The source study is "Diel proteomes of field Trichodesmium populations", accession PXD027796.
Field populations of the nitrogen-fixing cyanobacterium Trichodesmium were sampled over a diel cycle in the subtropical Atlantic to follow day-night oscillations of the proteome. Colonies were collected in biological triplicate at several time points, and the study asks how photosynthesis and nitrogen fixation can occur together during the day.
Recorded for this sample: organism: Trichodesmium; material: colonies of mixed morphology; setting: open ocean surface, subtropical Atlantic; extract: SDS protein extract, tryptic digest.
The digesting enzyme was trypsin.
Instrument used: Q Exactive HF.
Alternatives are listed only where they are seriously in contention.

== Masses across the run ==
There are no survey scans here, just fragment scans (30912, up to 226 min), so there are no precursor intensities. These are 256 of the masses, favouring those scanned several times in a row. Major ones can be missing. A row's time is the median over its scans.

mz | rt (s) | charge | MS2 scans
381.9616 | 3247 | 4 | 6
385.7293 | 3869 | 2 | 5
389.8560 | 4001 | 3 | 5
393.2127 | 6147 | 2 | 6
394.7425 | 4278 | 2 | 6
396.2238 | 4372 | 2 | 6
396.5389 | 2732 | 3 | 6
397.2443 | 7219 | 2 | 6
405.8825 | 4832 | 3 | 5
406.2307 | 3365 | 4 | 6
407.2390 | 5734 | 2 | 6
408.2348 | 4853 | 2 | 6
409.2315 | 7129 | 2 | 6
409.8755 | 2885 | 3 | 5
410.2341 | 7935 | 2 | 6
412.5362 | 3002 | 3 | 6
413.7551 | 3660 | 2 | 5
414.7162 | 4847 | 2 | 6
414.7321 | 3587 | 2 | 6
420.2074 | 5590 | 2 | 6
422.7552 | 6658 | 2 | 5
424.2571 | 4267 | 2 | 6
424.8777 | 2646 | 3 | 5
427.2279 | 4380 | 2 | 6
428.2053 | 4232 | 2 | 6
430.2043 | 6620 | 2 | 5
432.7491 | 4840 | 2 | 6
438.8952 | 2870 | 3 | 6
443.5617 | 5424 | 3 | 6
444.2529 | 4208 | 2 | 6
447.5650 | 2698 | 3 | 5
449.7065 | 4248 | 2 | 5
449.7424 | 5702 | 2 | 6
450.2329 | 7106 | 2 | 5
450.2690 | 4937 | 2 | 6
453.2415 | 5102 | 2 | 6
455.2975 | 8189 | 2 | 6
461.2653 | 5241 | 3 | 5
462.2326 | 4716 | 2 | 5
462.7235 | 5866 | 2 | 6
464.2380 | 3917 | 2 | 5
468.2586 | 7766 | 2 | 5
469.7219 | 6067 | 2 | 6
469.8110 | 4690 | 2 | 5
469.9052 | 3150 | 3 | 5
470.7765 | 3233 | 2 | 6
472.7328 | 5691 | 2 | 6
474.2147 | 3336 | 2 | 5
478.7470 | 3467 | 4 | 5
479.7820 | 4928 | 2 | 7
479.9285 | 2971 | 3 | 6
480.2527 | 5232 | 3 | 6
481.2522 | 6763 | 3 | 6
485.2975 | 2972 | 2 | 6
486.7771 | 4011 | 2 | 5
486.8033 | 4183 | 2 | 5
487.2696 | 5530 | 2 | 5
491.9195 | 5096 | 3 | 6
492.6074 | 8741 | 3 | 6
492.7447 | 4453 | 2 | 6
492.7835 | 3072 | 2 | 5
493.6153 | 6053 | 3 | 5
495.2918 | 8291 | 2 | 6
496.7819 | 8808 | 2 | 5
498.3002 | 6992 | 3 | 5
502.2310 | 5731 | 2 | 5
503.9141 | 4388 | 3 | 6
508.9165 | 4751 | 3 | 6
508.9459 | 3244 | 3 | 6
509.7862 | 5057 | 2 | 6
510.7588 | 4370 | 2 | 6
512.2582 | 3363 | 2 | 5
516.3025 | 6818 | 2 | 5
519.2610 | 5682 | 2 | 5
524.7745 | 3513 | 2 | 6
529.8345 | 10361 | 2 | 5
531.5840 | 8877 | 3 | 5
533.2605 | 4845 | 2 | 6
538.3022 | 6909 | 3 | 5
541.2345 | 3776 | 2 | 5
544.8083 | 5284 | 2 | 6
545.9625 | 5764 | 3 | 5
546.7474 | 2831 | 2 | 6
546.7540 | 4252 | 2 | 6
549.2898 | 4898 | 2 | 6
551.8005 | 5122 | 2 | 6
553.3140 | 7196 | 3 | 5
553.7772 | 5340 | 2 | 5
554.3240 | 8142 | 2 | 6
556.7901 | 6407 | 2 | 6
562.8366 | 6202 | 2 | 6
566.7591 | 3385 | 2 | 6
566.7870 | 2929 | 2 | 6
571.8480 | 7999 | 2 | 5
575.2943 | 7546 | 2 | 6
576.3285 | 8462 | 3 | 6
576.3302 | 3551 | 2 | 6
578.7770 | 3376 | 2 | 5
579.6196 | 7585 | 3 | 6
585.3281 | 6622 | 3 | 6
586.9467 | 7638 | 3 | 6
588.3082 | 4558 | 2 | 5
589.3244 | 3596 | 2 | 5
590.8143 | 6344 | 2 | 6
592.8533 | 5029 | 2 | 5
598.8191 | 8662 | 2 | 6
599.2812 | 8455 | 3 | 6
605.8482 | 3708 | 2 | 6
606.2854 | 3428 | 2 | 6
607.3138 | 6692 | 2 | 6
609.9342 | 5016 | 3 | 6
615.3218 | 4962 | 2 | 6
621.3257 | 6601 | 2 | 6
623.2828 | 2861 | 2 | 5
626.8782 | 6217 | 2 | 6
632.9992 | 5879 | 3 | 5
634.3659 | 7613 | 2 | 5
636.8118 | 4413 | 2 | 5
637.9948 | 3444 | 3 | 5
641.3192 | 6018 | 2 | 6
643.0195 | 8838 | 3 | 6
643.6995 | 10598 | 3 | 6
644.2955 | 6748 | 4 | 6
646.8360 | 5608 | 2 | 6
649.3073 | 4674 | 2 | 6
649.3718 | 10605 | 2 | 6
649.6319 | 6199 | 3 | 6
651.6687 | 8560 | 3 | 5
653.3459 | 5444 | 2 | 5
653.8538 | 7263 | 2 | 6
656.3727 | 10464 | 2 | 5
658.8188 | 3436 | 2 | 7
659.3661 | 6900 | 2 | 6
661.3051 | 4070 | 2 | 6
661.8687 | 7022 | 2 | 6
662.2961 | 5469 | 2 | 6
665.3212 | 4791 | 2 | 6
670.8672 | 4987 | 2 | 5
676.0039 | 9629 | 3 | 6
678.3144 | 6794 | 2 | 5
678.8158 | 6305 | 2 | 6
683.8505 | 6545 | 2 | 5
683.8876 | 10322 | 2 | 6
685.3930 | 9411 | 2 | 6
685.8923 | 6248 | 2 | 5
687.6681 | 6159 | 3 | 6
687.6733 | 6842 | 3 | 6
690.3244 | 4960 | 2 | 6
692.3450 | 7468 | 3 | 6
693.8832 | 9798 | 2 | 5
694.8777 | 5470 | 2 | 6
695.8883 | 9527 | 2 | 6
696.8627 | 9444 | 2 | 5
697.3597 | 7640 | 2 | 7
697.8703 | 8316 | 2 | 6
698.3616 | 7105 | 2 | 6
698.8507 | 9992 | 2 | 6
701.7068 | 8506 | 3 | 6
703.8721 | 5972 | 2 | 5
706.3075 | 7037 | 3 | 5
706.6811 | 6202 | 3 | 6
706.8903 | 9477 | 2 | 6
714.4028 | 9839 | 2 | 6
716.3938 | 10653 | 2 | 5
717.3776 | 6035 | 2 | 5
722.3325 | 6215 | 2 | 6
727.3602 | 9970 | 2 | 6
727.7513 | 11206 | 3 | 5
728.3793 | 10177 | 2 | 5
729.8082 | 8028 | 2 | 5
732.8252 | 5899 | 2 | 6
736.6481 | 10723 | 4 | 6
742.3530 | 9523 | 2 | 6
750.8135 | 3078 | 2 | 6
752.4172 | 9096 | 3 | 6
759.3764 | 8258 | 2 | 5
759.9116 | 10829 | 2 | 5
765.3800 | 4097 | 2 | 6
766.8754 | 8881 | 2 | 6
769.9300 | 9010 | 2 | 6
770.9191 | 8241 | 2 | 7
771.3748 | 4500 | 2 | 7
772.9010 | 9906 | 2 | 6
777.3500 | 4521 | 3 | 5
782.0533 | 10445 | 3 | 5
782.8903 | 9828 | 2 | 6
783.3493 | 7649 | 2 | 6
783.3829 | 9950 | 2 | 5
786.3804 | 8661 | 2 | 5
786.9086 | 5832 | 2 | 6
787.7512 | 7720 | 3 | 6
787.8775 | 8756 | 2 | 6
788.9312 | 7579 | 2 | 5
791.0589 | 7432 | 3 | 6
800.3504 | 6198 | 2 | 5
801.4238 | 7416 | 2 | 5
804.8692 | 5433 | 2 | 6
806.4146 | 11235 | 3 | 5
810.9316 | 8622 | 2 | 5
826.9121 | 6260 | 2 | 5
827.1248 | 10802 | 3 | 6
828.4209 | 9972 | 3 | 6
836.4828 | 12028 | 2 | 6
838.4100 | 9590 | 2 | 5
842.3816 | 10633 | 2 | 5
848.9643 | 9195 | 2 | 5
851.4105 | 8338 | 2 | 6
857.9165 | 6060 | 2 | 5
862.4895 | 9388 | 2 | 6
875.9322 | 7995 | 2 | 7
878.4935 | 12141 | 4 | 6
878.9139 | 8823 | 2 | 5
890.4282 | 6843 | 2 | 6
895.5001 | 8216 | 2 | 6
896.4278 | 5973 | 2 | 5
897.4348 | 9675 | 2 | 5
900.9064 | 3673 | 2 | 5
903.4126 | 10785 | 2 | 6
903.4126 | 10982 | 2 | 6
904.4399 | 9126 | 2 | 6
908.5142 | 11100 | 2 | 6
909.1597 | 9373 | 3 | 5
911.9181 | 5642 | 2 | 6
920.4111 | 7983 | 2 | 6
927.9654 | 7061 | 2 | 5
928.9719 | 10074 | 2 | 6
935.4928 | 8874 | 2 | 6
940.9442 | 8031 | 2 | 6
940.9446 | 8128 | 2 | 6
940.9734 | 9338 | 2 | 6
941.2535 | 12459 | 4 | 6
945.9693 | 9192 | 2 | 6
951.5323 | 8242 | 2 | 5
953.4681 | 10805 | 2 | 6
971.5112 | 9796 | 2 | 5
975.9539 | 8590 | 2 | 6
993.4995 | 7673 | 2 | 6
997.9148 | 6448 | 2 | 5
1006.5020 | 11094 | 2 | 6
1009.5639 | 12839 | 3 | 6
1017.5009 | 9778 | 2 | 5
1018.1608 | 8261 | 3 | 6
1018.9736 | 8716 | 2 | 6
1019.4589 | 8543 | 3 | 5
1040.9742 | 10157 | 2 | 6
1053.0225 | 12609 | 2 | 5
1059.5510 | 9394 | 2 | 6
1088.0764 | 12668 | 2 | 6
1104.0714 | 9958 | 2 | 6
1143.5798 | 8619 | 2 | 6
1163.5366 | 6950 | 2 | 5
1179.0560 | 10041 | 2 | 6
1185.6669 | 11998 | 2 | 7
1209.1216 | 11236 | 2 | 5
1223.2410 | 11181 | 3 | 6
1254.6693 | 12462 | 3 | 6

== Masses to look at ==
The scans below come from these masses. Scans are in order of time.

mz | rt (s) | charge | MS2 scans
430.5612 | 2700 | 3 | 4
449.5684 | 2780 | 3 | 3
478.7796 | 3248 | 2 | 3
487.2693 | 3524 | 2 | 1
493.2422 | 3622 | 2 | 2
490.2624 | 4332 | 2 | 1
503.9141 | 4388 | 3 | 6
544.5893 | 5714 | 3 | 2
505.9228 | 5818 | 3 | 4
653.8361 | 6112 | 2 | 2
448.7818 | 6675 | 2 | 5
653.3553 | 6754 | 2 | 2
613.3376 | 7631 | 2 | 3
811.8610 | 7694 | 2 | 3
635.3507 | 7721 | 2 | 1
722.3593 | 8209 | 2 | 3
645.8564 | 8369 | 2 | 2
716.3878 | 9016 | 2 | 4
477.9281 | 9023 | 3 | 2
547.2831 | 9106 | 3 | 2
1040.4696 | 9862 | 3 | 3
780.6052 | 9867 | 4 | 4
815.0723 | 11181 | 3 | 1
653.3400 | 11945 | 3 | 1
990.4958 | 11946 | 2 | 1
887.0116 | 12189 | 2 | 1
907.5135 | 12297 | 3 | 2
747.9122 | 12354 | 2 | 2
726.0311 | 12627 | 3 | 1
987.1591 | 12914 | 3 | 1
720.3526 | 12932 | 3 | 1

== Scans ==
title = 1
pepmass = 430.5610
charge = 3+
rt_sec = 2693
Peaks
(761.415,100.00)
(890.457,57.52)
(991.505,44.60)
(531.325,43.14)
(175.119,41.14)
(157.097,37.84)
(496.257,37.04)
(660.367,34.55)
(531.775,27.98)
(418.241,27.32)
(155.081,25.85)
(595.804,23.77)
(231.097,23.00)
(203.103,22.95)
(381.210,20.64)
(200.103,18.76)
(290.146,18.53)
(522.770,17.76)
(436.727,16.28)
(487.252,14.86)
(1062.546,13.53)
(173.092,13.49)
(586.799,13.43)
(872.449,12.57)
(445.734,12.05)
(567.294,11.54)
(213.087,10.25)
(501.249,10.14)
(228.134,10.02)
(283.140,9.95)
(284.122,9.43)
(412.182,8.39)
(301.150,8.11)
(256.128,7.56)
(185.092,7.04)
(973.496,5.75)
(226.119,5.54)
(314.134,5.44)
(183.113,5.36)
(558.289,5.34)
Matches:
1. VGAATETELKDR [0.99]
Peak assignments: internal-AT-H2O 155.08 | b2 157.10 | internal-AT 173.09 | y1 175.12 | internal-GAA 200.10 | internal-TE-CO 203.10 | internal-TE-H2O 213.09 | b3 228.13 | internal-TE 231.10 | y2 290.15 | internal-GAAT 301.15 | y6++ 381.21 | y3 418.24 | y7-H2O++ 436.73 | y7++ 445.73 | y8-H2O++ 487.25 | y8++ 496.26 | y9-H2O++ 522.77 | y4 531.33 | y9++ 531.78 | y10++ 567.29 | y11-H2O++ 586.80 | y11++ 595.80 | y5 660.37 | y6 761.42 | y7 890.46 | y8-H2O 973.50 | y8 991.51 | y9 1062.55

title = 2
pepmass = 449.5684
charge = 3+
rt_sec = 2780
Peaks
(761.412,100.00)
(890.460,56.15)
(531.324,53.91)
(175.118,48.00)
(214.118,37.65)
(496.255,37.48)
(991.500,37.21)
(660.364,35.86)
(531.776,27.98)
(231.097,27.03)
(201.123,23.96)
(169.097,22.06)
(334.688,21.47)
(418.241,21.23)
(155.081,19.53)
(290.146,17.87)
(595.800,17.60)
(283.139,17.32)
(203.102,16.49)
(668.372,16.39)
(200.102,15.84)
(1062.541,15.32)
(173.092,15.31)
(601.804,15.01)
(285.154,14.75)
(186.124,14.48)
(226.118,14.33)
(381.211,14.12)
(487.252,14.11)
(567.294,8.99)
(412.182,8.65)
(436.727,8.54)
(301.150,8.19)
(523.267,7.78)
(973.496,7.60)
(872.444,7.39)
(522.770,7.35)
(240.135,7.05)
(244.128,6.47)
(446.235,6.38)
Compared with scan 1, this peptide measures about 57.02 Da heavier. Recurring here: that scan's y6++, y7, y8, y8++, y9, y9++, y10++ and y11++. Shifted by that mass: scan 1's b2 to 214.12, b3 to 285.15.
Matches:
1. [+57.0215]-VGAATETELKDR [0.90]
Peak assignments: internal-AT-H2O 155.08 | internal-AT 173.09 | y1 175.12 | a2 186.12 | internal-GAA 200.10 | internal-TE-CO 203.10 | b2 214.12 | internal-TE 231.10 | internal-KD 244.13 | b3 285.15 | y2 290.15 | internal-GAAT 301.15 | y6++ 381.21 | y3 418.24 | y7-H2O++ 436.73 | y8-H2O++ 487.25 | y8++ 496.26 | y9-H2O++ 522.77 | y9-NH3++ 523.27 | y4 531.32 | y9++ 531.78 | y10++ 567.29 | y11++ 595.80 | y5 660.36 | y6 761.41 | y7-H2O 872.44 | y7 890.46 | y8-H2O 973.50 | y8 991.50 | y9 1062.54

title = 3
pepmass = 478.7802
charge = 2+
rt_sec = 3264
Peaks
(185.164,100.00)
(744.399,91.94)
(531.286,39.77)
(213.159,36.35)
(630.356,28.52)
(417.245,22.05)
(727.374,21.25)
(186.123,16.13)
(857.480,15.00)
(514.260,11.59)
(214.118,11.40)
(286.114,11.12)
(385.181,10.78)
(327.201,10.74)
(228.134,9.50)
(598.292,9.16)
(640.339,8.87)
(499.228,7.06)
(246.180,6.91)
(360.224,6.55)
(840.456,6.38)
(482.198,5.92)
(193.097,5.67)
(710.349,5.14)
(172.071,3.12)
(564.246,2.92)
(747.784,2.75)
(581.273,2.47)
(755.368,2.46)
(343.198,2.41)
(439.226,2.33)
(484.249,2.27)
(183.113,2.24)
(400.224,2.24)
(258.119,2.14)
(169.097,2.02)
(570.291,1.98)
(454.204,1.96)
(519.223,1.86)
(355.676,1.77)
Matches:
1. VLNVNGNVK [0.99]
Peak assignments: internal-NG 172.07 | a2 185.16 | internal-NV-CO 186.12 | b2 213.16 | internal-NV 214.12 | internal-LN 228.13 | y2 246.18 | internal-NGN 286.11 | b3 327.20 | y3-NH3 343.20 | y3 360.22 | internal-NVNG 385.18 | y4 417.25 | y5-NH3 514.26 | y5 531.29 | y6 630.36 | y7-NH3 727.37 | y7 744.40 | y8-NH3 840.46 | y8 857.48

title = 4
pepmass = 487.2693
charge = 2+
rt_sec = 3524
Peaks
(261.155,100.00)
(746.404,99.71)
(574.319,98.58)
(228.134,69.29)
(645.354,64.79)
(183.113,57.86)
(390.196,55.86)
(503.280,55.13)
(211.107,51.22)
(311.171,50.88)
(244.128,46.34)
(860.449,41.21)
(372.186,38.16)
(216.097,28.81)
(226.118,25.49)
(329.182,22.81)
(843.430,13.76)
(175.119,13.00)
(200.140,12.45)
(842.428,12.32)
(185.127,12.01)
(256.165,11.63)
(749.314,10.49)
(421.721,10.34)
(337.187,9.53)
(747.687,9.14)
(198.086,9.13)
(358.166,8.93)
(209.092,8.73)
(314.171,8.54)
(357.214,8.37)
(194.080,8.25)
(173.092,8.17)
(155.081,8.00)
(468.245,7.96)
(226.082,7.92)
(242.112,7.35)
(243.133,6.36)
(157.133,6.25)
Matches:
1. LNTAALENK [0.99]
Peak assignments: internal-TA-H2O 155.08 | internal-AL-CO 157.13 | internal-TA 173.09 | internal-AL 185.13 | internal-NT-H2O 198.09 | a2 200.14 | b2-NH3 211.11 | internal-NT 216.10 | b2 228.13 | internal-LE 243.13 | y2-NH3 244.13 | internal-AAL 256.17 | y2 261.16 | b3-H2O 311.17 | internal-ALE 314.17 | b3 329.18 | internal-TAAL 357.21 | y3-H2O 372.19 | y3 390.20 | y8-H2O++ 421.72 | y4 503.28 | y5 574.32 | y6 645.35 | y7 746.40 | y8-H2O 842.43 | y8 860.45

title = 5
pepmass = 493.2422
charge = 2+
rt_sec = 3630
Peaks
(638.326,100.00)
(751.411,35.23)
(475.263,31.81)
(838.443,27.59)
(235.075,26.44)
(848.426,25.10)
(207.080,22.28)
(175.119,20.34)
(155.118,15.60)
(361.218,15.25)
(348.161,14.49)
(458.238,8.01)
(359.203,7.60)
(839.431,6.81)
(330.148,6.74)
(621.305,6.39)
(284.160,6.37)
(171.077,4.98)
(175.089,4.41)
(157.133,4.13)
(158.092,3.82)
Matches:
1. M[+15.9949]SIYNSVR [0.99]
Peak assignments: y1-NH3 158.09 | b2-CH4SO 171.08 | y1 175.12 | a2 207.08 | b2 235.08 | b3-CH4SO 284.16 | b3-H2O 330.15 | b3 348.16 | y3 361.22 | y4-NH3 458.24 | y4 475.26 | y5-NH3 621.31 | y5 638.33 | y6 751.41 | y7 838.44

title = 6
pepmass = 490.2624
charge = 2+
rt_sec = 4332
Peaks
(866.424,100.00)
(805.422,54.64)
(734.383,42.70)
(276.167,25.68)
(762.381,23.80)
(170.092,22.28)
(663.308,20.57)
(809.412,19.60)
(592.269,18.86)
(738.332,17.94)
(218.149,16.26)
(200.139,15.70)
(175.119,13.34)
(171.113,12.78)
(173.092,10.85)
Matches:
1. LGGNLDAVAK and a sodium ion in place of a proton (+21.982 Da), position not fixed by the fragments [0.90]
Peak assignments: b2 171.11 | a3 200.14 | y2 218.15 | b6 592.27 | b7 663.31 | y7-H2O 734.38 | b8 762.38 | y8 809.41 | y9 866.42

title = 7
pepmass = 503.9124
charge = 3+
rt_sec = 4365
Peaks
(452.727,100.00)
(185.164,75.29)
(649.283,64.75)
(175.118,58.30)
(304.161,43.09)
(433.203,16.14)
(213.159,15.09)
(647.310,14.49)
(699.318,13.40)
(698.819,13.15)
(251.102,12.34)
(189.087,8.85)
Matches:
1. LVDYDTRVDEER [0.99]
Peak assignments: y1 175.12 | a2 185.16 | b2 213.16 | y2 304.16 | y3 433.20 | y7++ 452.73 | y10++ 649.28 | y11++ 698.82 | y11++ isotope 699.32

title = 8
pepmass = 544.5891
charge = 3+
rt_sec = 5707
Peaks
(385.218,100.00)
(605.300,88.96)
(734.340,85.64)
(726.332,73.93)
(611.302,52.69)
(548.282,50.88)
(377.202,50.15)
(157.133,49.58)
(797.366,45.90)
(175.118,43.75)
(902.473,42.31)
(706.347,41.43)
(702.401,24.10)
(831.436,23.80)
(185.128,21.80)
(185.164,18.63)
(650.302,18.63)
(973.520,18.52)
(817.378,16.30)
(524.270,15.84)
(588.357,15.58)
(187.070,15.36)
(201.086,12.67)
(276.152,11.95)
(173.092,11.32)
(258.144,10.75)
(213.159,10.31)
Matches:
1. RLDYGETADSFTEK [0.99]
Peak assignments: internal-TA 173.09 | internal-GE 187.07 | y2-H2O 258.14 | y2 276.15 | y3 377.20 | b3 385.22 | y4 524.27 | b4 548.28 | b5 605.30 | y5 611.30 | a6 706.35 | y6 726.33 | b6 734.34 | y7 797.37 | b7-H2O 817.38

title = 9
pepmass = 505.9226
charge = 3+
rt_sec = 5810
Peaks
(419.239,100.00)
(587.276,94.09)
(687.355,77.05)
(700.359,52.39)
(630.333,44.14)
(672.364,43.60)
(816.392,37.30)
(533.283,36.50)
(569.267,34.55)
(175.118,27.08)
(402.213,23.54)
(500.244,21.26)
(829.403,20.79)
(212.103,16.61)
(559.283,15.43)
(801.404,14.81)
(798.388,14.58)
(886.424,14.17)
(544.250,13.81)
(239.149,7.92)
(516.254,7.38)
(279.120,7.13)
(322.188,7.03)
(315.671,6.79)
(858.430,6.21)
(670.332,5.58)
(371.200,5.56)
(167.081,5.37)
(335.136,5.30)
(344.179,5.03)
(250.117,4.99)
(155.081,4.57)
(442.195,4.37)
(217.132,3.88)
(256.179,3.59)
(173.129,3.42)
Matches: no peptide assigned

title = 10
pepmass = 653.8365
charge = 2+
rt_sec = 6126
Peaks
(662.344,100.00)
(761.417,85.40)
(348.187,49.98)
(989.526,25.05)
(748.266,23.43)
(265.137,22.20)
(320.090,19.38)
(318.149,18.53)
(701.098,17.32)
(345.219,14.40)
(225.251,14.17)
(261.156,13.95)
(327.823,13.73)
Matches:
1. LGM[+15.9949]DLVSQVSGGK [0.90]
Peak assignments: y3 261.16 | b3 318.15 | internal-GM[+15.9949]D 320.09 | y4 348.19 | y7 662.34 | y8 761.42 | y10 989.53

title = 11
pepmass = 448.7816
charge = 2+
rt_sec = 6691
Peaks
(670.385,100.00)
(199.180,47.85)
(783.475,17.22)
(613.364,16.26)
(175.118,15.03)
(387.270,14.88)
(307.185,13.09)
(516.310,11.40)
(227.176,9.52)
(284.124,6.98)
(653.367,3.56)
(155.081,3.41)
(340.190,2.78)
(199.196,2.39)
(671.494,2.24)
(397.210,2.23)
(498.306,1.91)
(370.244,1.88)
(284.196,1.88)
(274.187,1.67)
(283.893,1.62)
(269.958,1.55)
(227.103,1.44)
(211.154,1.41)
Matches:
1. LLGPELVR [0.98]
Peak assignments: internal-GP 155.08 | y1 175.12 | a2 199.18 | internal-PE 227.10 | b2 227.18 | y2 274.19 | internal-GPE 284.12 | b3 284.20 | y5++ 307.19 | y3-NH3 370.24 | y3 387.27 | y4-H2O 498.31 | y4 516.31 | y5 613.36 | y6-NH3 653.37 | y6 670.39 | y7 783.48

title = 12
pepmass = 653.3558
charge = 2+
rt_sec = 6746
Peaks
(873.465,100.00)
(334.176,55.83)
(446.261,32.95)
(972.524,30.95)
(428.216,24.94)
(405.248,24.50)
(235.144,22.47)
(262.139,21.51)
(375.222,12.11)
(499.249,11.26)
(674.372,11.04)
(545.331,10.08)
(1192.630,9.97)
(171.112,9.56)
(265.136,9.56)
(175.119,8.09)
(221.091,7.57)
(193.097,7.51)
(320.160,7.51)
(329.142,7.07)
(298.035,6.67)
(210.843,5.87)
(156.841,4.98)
Matches:
1. LGYVAQEVALDK [0.99]
Peak assignments: b2 171.11 | internal-GY-CO 193.10 | internal-GY 221.09 | y2 262.14 | internal-GYV 320.16 | internal-AQE 329.14 | b3 334.18 | y3 375.22 | internal-VAQE 428.22 | y4 446.26 | y5 545.33 | y6 674.37 | y8 873.47 | y9 972.52 | y11 1192.63

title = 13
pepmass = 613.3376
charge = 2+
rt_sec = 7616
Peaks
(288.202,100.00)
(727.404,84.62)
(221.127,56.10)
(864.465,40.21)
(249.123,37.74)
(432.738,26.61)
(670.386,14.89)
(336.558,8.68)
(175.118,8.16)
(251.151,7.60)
Matches:
1. TFIHGPLGDLR [0.99]
Peak assignments: y1 175.12 | a2 221.13 | b2 249.12 | internal-IH 251.15 | y2 288.20 | y8++ 432.74 | y6 670.39 | y7 727.40 | y8 864.47

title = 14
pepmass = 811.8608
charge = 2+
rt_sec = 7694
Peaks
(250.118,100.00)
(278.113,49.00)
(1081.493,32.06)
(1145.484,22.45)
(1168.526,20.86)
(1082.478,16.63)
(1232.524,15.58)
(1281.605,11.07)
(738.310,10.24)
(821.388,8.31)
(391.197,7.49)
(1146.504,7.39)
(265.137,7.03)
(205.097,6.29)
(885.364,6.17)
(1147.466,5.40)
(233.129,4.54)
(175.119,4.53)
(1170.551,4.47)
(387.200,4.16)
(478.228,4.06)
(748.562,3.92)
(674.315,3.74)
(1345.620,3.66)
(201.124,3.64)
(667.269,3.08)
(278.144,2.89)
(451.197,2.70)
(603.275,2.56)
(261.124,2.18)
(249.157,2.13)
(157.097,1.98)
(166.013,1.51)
Matches:
1. [+57.0215]-GYISPYFATDM[+15.9949]ER [0.70]
Peak assignments: y1 175.12 | internal-IS 201.12 | internal-PY-CO 233.13 | a2 250.12 | internal-PY 261.12 | b2 278.11 | y3-CH4SO 387.20 | b3 391.20 | y3 451.20 | b4 478.23 | y5-CH4SO 603.28 | y5 667.27 | y6 738.31 | y7 885.36 | y9-CH4SO 1081.49 | y9 1145.48 | y10-CH4SO 1168.53 | y10 1232.52 | y11-CH4SO 1281.61 | y11 1345.62

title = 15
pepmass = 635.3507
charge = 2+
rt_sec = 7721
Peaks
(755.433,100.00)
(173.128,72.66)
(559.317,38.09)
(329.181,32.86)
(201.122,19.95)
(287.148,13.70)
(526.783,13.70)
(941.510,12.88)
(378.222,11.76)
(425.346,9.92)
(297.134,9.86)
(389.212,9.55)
Matches:
1. TVQWPVGIGGQK [0.90]
Peak assignments: a2 173.13 | b2 201.12 | b3 329.18 | y8++ 378.22 | y4 389.21 | y6 559.32 | y8 755.43 | y9 941.51

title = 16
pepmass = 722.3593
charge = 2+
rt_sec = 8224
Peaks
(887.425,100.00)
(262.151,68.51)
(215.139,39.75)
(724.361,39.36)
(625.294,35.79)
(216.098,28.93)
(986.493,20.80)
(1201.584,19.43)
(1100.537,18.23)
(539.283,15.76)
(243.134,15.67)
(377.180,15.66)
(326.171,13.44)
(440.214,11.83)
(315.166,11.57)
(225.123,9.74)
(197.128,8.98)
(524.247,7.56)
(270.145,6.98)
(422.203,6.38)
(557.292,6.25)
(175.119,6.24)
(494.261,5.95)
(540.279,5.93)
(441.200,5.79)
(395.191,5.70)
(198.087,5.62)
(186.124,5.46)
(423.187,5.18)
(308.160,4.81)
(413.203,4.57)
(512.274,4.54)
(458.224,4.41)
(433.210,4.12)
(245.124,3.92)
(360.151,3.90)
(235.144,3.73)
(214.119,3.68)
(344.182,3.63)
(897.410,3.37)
Matches: no confident match

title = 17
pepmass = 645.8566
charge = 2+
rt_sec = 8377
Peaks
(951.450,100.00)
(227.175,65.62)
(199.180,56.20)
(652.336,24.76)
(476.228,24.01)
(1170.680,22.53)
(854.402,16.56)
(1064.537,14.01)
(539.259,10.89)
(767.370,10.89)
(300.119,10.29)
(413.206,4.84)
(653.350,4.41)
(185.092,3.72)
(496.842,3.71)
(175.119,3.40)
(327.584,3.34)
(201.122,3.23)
Matches:
1. LIIPSDLGYGSR [0.99]
Peak assignments: y1 175.12 | internal-PS 185.09 | a2 199.18 | b2 227.18 | internal-PSD 300.12 | internal-IPSD 413.21 | y9++ 476.23 | y5 539.26 | y6 652.34 | y7 767.37 | y8 854.40 | y9 951.45 | y10 1064.54

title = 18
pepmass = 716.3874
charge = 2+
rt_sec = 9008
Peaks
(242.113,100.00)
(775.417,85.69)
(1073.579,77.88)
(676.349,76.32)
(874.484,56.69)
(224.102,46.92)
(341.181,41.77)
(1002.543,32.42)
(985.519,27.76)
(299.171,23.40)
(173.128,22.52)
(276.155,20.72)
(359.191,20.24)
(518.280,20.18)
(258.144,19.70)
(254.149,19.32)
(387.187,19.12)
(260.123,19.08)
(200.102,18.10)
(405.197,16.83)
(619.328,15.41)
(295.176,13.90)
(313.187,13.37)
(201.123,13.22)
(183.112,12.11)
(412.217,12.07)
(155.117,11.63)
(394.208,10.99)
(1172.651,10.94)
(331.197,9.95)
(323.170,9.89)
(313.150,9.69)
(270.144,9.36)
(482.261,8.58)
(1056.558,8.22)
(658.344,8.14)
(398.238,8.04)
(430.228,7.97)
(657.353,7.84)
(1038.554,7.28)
Matches:
1. ASTVAQVVGTLEEK [0.99]
Peak assignments: internal-TV-CO 173.13 | internal-TV-H2O 183.11 | internal-AQ 200.10 | internal-TV 201.12 | b3-H2O 242.11 | y2-H2O 258.14 | b3 260.12 | y2 276.16 | internal-VAQ 299.17 | a4 331.20 | b4-H2O 341.18 | b4 359.19 | y3-H2O 387.19 | internal-VAQV 398.24 | y3 405.20 | b5-H2O 412.22 | b5 430.23 | y4 518.28 | y5 619.33 | b7 657.35 | y6-H2O 658.34 | y6 676.35 | y7 775.42 | y8 874.48 | y9-NH3 985.52 | y9 1002.54 | y10-NH3 1056.56 | y10 1073.58 | y11 1172.65

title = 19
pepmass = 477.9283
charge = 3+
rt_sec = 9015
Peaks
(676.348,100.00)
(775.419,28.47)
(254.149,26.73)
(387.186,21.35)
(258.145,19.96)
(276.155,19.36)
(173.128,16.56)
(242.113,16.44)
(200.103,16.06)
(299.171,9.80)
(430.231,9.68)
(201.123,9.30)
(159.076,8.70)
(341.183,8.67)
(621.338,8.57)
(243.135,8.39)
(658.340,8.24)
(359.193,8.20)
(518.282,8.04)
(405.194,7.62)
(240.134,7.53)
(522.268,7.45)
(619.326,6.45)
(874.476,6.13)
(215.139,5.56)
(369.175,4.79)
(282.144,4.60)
Same neutral mass as scan 18, at another charge and at about the same time. Recurring here: scan 18's b5, y2, y3, y4, y5, y6, y7 and y8.
Matches:
1. ASTVAQVVGTLEEK [0.99]
Peak assignments: b2 159.08 | internal-TV-CO 173.13 | internal-AQ 200.10 | internal-TV 201.12 | internal-TL 215.14 | b3-H2O 242.11 | internal-LE 243.14 | y2-H2O 258.15 | y2 276.16 | internal-VAQ 299.17 | b4-H2O 341.18 | b4 359.19 | y3-H2O 387.19 | y3 405.19 | b5 430.23 | y4 518.28 | y5 619.33 | y6-H2O 658.34 | y6 676.35 | y7 775.42 | y8 874.48

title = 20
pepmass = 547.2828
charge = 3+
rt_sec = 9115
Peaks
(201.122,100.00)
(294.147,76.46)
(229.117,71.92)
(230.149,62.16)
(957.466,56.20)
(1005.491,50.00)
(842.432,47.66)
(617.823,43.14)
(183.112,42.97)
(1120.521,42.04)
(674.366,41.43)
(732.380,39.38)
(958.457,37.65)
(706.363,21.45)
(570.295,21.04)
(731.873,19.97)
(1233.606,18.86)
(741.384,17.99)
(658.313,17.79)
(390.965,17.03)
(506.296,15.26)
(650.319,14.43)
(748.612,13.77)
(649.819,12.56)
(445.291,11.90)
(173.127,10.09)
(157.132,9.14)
Matches: no reliable match

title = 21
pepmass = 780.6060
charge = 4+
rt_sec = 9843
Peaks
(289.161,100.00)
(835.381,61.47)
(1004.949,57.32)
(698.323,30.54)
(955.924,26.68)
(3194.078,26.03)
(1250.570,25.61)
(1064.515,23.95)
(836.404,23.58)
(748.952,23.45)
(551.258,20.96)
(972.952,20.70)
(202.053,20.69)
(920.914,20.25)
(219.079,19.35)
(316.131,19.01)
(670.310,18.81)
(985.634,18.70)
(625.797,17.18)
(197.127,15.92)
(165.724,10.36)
Matches:
1. AM[+15.9949]FNDGVLTFPAM[+15.9949]NVNDADTKHFFDNR [0.90]
Peak assignments: b2 219.08 | y2 289.16 | internal-PAM[+15.9949] 316.13 | y4 551.26 | y10++ 625.80 | y5 698.32 | y6 835.38 | y16++ 955.92 | y8 1064.52 | y10 1250.57

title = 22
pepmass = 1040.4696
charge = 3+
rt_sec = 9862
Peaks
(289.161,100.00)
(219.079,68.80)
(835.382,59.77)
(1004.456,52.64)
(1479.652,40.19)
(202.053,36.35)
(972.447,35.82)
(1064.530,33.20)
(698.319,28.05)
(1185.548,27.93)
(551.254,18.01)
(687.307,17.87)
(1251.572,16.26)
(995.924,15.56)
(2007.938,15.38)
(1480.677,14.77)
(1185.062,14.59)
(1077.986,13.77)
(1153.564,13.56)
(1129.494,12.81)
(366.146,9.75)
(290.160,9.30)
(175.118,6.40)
The same neutral mass as scan 21, at another charge and at about the same time. The peaks in common include scan 21's b2, y2, y4, y5, y6 and y8.
Matches:
1. AM[+15.9949]FNDGVLTFPAM[+15.9949]NVNDADTKHFFDNR [0.90]
Peak assignments: y1 175.12 | b2 219.08 | y2 289.16 | b3 366.15 | y4 551.25 | b7-CH4SO 687.31 | y5 698.32 | y6 835.38 | y17-CH4SO++ 972.45 | y17-NH3++ 995.92 | y17++ 1004.46 | y8 1064.53 | y18++ 1077.99 | y20++ 1185.06 | y12 1479.65

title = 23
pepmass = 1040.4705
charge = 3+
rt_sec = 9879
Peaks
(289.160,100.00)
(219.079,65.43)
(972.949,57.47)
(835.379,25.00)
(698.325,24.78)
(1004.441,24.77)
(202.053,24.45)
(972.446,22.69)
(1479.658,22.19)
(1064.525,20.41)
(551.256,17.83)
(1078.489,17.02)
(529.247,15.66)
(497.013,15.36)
Same precursor as scan 22 and at about the same time. The peaks in common include scan 22's b2, y2, y4, y5, y6, y8, y12 and y17++.
Matches:
1. AM[+15.9949]FNDGVLTFPAM[+15.9949]NVNDADTKHFFDNR [0.90]
Peak assignments: b2 219.08 | y2 289.16 | y4 551.26 | y5 698.33 | y6 835.38 | y17-CH4SO++ 972.45 | y17++ 1004.44 | y8 1064.53 | y12 1479.66

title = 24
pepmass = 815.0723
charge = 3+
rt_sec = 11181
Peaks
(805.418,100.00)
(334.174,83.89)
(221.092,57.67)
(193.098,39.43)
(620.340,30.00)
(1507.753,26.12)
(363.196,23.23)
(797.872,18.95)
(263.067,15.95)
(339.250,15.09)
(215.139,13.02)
Matches:
1. GYLITSSELADLM[+15.9949]DINASAVTSR [0.60]
Peak assignments: a2 193.10 | internal-IT 215.14 | b2 221.09 | internal-M[+15.9949]D 263.07 | b3 334.17 | y3 363.20 | y6 620.34 | y8 805.42

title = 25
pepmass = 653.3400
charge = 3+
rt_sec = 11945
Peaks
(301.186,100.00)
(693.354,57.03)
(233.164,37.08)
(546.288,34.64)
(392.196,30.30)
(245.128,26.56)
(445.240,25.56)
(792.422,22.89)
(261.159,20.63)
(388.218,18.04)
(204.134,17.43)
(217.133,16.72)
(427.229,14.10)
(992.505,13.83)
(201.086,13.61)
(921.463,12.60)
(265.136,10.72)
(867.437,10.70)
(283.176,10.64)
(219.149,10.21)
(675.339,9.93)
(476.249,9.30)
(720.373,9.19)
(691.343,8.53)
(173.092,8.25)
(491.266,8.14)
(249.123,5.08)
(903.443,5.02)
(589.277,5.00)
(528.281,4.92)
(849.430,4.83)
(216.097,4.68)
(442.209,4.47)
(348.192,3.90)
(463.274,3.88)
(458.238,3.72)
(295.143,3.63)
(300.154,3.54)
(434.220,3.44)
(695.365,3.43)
Matches:
1. FLSQPFFVAEVFTGSPGK [0.99]
Peak assignments: internal-AE-CO 173.09 | internal-AE 201.09 | y2 204.13 | internal-SQ 216.10 | internal-PF-CO 217.13 | a2 233.16 | internal-PF 245.13 | internal-FT 249.12 | b2 261.16 | y6-NH3++ 265.14 | y3-H2O 283.18 | internal-FF 295.14 | internal-VAE 300.15 | y3 301.19 | b3 348.19 | y4 388.22 | internal-PFF 392.20 | y5-H2O 427.23 | y5 445.24 | b4-H2O 458.24 | b4 476.25 | internal-PFFV 491.27 | y6-H2O 528.28 | y6 546.29 | y7-H2O 675.34 | internal-PFFVAE 691.34 | y7 693.35 | b6 720.37 | y8 792.42 | y16++ 849.43 | b7 867.44 | y9 921.46 | y10 992.51

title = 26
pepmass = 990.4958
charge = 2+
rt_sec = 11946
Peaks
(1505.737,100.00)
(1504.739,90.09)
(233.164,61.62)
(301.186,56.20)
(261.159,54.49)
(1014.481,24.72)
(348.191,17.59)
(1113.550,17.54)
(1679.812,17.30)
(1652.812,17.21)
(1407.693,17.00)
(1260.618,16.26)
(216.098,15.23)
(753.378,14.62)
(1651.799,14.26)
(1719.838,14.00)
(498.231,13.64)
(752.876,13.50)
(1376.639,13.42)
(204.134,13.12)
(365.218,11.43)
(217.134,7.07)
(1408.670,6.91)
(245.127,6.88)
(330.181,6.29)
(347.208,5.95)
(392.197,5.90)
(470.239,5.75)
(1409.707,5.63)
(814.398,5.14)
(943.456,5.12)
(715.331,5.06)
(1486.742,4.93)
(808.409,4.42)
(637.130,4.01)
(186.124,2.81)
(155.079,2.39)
Matches: unidentified

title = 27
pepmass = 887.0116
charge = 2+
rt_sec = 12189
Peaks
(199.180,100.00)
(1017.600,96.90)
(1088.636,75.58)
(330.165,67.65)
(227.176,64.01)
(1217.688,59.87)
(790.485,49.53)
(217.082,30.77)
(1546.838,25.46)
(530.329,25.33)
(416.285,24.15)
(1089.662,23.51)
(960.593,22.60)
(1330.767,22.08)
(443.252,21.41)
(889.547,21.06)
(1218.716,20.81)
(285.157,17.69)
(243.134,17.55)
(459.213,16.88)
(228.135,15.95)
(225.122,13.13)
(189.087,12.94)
Matches:
1. LISELEAGAVFINGLVK [0.99]
Peak assignments: internal-SE-CO 189.09 | a2 199.18 | internal-SE 217.08 | internal-EL-H2O 225.12 | b2 227.18 | internal-IN 228.14 | internal-EL 243.13 | internal-ING 285.16 | internal-ISE 330.17 | y4 416.29 | b4 443.25 | y5 530.33 | y7 790.49 | y8 889.55 | y9 960.59 | y10 1017.60 | y11 1088.64 | y12 1217.69 | y13 1330.77 | y15 1546.84

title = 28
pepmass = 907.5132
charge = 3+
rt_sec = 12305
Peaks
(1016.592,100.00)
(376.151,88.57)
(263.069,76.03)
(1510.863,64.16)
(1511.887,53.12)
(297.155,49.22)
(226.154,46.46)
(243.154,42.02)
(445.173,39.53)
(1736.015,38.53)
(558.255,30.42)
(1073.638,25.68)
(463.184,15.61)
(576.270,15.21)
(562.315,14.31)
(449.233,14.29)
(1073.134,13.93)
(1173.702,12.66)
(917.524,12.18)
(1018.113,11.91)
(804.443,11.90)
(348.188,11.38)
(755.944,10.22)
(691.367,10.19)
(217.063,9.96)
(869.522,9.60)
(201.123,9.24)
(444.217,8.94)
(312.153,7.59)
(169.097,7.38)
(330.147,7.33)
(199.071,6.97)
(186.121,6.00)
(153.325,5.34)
Matches:
1. M[+15.9949]DLSLIPAQPKPGLINVLIEITGGSK [0.99]
Peak assignments: internal-PA 169.10 | b2-CH4SO 199.07 | internal-LS 201.12 | internal-PK 226.15 | b2 263.07 | internal-PAQ 297.16 | b3-CH4SO 312.15 | y4 348.19 | b3 376.15 | b4-H2O 445.17 | y5 449.23 | b4 463.18 | b5-H2O 558.26 | y6 562.32 | b5 576.27 | y7 691.37 | y15++ 755.94 | y8 804.44 | y9 917.52 | y10 1016.59 | y21++ 1073.13 | y21++ isotope 1073.64 | y15 1510.86 | y17 1736.02

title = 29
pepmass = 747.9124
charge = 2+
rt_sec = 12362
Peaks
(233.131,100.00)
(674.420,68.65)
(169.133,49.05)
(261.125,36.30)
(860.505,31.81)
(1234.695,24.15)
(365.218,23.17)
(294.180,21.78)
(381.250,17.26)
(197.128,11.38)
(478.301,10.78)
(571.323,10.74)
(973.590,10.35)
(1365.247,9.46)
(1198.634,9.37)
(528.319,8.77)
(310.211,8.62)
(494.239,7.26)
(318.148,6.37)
Matches:
1. M[+15.9949]LGGFLWPVLAFK [0.99]
Peak assignments: b2-CH4SO 197.13 | a2 233.13 | b2 261.13 | y2 294.18 | internal-PVL 310.21 | b3 318.15 | y3 365.22 | internal-PVLA 381.25 | y4 478.30 | internal-PVLAF 528.32 | b6-CH4SO 571.32 | y6 674.42 | y7 860.51 | y8 973.59 | y11 1234.70

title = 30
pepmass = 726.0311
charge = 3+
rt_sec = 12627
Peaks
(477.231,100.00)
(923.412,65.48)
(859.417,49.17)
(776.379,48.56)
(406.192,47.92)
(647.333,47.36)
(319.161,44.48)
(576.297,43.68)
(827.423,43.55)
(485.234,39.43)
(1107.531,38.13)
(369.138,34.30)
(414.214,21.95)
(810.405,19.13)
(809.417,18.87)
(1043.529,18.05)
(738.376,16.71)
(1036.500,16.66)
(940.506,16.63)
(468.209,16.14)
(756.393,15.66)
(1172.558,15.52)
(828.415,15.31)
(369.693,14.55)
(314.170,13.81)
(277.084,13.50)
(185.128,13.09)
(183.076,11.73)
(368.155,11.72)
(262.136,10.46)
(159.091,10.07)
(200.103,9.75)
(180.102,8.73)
Matches:
1. QADAVLSAALEAIM[+15.9949]EAVASGDK [0.99]
Peak assignments: b2-NH3 183.08 | internal-AL 185.13 | b2 200.10 | y2 262.14 | internal-M[+15.9949]E 277.08 | internal-ALE 314.17 | y3 319.16 | b4-H2O 368.16 | b4-NH3 369.14 | y4 406.19 | b5-NH3 468.21 | y5 477.23 | b5 485.23 | y6 576.30 | y7 647.33 | b8-H2O 738.38 | b8 756.39 | y8 776.38 | b9-H2O 809.42 | b9-NH3 810.41 | b9 827.42 | y9-CH4SO 859.42 | y9 923.41 | b10 940.51 | y10 1036.50 | y11-CH4SO 1043.53 | y11 1107.53

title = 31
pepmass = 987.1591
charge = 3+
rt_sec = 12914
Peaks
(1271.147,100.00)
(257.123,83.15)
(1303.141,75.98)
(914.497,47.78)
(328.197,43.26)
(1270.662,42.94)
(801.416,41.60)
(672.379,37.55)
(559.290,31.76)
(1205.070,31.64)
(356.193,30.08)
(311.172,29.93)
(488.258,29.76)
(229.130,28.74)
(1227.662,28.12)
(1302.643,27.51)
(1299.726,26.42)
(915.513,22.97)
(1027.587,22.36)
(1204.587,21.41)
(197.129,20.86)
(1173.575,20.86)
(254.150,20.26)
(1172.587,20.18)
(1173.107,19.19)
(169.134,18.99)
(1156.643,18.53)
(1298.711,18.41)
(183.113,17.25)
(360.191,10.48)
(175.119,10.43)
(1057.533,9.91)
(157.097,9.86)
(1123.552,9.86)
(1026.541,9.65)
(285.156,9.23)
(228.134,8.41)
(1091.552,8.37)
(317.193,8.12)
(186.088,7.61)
Matches:
1. VGAGAPVYMAAVM[+15.9949]EYLAAEILELAGNAAR with a sodium ion in place of a proton (+21.982 Da); the site is not settled [0.60]
2. VGAGAPVYM[+15.9949]AAVMEYLAAEILELAGNAAR plus a sodium ion in place of a proton (+21.982 Da), site not determined [0.25]
Peak assignments, taking the likeliest candidate: b2 157.10 | internal-PV-CO 169.13 | y1 175.12 | internal-NA 186.09 | internal-PV 197.13 | b3 228.13 | y2-NH3 229.13 | internal-NAA 257.12 | b4 285.16 | y3 317.19 | a5 328.20 | b5 356.19 | internal-PVY 360.19 | y5 488.26 | y6 559.29 | y7 672.38 | y8 801.42 | y9 914.50 | y10 1027.59 | y20++ 1057.53 | y11 1156.64 | y22-CH4SO++ 1172.59 | y22++ 1204.59 | y12 1227.66 | y13 1298.71 | y24++ 1302.64 | y24++ isotope 1303.14

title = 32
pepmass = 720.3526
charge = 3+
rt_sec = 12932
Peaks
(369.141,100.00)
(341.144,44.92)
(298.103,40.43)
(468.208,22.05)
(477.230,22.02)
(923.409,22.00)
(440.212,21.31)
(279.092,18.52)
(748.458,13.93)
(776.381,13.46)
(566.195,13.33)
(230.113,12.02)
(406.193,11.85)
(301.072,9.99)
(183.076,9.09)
Against scan 30, this peptide measures about 17.04 Da lighter. Shared peaks include that scan's y4, y5, y8 and y9. Moved by the same mass: that scan's b5 to 468.21.
Matches:
1. [-17.0265]-QADAVLSAALEAIM[+15.9949]EAVASGDK [0.90]
Peak assignments: b2 183.08 | y5-H2O++ 230.11 | b3 298.10 | a4 341.14 | b4 369.14 | y4 406.19 | a5 440.21 | b5 468.21 | y5 477.23 | y8 776.38 | y9 923.41

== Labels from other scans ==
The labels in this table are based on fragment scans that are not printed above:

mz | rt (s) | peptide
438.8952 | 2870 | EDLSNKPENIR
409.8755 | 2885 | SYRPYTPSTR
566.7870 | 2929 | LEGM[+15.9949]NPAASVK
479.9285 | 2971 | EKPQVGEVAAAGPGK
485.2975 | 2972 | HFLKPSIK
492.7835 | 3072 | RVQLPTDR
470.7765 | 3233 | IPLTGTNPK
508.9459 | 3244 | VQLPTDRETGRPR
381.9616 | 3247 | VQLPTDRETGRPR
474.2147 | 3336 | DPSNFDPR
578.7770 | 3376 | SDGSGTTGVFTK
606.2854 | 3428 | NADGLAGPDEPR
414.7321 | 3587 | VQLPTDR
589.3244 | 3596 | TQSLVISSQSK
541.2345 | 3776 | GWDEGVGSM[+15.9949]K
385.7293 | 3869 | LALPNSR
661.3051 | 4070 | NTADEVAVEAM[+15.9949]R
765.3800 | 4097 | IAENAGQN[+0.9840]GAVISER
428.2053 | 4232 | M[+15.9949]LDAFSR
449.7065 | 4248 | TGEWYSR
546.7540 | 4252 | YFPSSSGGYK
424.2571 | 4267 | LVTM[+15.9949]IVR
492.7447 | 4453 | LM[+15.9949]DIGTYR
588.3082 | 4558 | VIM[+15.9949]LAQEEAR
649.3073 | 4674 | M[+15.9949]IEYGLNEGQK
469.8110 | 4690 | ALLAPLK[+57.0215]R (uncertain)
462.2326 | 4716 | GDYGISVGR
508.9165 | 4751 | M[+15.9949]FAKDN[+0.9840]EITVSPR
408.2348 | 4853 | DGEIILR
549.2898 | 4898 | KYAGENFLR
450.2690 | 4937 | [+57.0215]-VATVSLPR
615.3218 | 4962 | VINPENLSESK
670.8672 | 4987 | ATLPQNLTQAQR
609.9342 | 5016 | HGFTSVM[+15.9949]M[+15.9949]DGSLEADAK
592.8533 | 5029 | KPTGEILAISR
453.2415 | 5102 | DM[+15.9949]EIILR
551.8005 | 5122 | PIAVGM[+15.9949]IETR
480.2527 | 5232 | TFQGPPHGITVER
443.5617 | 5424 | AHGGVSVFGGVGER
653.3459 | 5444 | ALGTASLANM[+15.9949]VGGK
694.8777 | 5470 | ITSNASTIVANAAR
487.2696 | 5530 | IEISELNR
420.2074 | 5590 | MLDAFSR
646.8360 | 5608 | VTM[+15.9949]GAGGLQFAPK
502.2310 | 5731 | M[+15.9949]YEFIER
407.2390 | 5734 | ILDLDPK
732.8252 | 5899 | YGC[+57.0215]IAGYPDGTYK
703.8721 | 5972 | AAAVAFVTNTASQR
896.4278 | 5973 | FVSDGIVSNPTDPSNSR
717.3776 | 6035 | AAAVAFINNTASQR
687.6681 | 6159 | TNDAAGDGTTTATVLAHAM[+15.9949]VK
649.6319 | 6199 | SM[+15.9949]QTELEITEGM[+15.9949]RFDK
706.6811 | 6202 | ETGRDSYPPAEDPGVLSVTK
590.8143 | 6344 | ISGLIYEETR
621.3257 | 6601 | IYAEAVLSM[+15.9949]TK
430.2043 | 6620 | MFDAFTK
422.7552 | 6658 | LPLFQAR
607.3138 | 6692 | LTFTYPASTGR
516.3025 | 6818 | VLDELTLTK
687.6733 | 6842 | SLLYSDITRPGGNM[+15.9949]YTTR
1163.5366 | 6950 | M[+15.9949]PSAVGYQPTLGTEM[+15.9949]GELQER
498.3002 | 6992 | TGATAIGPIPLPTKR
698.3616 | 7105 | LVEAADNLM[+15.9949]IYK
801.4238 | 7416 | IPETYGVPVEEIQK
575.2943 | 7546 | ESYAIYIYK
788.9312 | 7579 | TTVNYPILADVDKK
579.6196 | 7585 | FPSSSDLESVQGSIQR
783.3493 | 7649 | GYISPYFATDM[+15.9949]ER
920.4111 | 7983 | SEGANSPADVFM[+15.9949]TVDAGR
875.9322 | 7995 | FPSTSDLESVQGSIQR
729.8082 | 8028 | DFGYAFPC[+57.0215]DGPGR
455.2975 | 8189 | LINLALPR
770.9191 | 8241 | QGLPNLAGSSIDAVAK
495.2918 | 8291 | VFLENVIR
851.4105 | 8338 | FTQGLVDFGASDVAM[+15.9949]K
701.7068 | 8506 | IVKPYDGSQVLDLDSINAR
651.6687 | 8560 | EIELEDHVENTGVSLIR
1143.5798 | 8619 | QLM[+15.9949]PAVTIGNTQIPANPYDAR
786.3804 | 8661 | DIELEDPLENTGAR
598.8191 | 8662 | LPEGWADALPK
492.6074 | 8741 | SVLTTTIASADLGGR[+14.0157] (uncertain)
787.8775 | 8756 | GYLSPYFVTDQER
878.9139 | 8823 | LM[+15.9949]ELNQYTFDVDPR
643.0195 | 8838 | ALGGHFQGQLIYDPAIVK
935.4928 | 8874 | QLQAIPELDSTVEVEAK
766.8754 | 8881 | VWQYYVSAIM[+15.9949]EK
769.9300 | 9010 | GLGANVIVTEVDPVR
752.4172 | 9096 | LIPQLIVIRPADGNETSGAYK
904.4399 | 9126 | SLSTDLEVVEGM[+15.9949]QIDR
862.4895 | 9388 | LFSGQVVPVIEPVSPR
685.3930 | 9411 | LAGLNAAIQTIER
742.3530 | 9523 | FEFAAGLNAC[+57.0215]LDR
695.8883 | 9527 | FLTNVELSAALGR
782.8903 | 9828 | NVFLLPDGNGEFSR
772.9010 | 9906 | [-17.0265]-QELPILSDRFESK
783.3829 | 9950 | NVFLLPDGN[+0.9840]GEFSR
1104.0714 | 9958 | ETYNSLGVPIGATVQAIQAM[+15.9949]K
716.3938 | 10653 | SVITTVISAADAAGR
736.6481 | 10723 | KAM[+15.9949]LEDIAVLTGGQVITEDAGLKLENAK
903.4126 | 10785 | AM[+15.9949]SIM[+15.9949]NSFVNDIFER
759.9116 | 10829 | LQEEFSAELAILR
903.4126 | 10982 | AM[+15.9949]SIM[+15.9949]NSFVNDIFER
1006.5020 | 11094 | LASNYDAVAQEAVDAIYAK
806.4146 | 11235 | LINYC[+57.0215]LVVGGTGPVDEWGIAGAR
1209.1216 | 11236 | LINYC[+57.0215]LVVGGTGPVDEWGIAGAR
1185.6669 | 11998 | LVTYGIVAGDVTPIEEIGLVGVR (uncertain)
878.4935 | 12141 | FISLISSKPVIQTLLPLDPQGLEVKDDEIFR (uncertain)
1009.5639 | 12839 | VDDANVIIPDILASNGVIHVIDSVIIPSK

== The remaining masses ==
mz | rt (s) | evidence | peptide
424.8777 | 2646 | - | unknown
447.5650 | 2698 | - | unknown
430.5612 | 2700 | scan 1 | VGAATETELKDR
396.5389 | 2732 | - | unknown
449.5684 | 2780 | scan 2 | [+57.0215]-VGAATETELKDR
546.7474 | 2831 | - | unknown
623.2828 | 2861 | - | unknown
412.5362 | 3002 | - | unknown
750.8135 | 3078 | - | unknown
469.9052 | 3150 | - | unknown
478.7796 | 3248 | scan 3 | VLNVNGNVK
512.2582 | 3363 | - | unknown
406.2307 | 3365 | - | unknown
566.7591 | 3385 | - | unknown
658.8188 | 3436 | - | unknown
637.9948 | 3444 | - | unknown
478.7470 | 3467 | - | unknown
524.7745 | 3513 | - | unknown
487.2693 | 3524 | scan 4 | LNTAALENK
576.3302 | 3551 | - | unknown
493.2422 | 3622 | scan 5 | M[+15.9949]SIYNSVR
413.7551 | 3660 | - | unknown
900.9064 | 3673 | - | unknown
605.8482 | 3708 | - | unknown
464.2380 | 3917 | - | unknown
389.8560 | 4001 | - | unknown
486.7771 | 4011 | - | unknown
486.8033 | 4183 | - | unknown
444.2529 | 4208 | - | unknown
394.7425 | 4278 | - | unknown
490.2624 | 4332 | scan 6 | LGGNLDAVAK + a sodium ion in place of a proton (+21.982 Da) (site open)
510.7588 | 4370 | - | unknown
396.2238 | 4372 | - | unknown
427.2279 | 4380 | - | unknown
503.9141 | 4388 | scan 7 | LVDYDTRVDEER
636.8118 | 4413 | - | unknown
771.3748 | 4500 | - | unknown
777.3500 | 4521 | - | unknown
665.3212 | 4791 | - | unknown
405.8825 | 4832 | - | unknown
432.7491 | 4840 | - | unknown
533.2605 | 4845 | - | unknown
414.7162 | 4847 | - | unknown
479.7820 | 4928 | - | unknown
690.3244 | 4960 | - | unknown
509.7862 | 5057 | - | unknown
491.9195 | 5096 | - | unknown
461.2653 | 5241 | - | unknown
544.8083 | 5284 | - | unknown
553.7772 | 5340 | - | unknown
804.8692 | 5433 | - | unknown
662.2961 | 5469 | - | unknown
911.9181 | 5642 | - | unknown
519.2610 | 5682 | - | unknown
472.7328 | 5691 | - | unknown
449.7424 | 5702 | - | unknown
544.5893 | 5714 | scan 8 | RLDYGETADSFTEK
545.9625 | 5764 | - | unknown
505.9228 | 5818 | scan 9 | unknown
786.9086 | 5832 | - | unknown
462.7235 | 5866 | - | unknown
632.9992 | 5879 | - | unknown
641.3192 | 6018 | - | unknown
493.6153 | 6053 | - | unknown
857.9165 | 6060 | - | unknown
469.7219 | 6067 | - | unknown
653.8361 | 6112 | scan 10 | LGM[+15.9949]DLVSQVSGGK
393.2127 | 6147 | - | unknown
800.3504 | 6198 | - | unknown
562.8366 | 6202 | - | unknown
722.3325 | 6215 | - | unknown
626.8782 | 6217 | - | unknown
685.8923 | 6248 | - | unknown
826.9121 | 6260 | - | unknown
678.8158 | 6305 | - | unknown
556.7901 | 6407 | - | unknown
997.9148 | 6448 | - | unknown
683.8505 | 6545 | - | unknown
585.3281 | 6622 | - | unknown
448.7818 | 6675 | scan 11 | LLGPELVR
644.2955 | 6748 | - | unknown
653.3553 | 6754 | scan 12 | LGYVAQEVALDK
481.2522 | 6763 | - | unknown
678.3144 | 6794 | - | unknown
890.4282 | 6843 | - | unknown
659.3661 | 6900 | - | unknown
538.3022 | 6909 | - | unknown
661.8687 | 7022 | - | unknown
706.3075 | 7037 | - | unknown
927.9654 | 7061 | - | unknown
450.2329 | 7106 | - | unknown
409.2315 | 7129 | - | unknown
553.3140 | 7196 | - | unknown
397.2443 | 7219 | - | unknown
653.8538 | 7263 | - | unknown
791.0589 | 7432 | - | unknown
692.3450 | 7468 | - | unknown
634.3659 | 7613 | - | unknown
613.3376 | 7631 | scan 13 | TFIHGPLGDLR
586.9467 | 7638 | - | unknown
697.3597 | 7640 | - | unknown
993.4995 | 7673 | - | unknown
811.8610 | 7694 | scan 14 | [+57.0215]-GYISPYFATDM[+15.9949]ER (uncertain)
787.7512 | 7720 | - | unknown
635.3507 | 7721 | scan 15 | TVQWPVGIGGQK
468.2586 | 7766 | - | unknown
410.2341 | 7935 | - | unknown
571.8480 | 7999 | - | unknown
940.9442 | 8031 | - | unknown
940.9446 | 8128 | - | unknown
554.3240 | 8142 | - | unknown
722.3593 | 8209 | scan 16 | unknown
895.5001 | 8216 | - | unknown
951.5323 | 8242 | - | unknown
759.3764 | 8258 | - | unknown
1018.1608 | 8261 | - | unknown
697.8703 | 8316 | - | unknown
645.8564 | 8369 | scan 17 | LIIPSDLGYGSR
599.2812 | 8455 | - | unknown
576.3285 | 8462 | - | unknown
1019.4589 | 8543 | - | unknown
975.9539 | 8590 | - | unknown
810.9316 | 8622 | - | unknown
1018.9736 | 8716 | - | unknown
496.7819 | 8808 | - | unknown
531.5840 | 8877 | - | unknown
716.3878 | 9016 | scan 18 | ASTVAQVVGTLEEK
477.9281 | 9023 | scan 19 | ASTVAQVVGTLEEK
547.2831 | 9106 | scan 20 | unknown
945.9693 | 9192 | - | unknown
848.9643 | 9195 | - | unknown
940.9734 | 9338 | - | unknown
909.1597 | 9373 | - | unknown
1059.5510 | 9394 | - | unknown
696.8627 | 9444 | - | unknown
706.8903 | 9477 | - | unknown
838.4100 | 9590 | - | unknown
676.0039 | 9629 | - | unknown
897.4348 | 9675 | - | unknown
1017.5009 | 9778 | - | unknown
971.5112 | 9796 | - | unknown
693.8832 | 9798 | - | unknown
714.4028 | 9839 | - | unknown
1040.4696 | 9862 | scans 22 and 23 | AM[+15.9949]FNDGVLTFPAM[+15.9949]NVNDADTKHFFDNR
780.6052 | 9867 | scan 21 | AM[+15.9949]FNDGVLTFPAM[+15.9949]NVNDADTKHFFDNR
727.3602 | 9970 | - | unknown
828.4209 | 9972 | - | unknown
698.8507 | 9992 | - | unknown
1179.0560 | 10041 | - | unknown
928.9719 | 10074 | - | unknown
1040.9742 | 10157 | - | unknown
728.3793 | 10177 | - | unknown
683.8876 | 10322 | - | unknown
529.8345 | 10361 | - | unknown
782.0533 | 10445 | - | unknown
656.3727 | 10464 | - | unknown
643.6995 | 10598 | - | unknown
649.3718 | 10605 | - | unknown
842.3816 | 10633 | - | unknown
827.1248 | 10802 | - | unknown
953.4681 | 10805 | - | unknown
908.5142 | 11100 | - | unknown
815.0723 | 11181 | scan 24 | GYLITSSELADLM[+15.9949]DINASAVTSR (uncertain)
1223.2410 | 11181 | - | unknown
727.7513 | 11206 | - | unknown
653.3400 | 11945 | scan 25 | FLSQPFFVAEVFTGSPGK
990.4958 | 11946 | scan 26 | unknown
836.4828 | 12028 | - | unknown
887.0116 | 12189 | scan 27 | LISELEAGAVFINGLVK
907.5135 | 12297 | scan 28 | M[+15.9949]DLSLIPAQPKPGLINVLIEITGGSK
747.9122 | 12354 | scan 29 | M[+15.9949]LGGFLWPVLAFK
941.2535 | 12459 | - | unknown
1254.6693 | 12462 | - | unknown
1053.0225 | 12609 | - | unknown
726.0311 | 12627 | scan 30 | QADAVLSAALEAIM[+15.9949]EAVASGDK
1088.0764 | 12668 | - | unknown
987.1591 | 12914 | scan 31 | VGAGAPVYMAAVM[+15.9949]EYLAAEILELAGNAAR and a sodium ion in place of a proton (+21.982 Da), position not fixed by the fragments (site uncertain)
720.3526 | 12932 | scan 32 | [-17.0265]-QADAVLSAALEAIM[+15.9949]EAVASGDK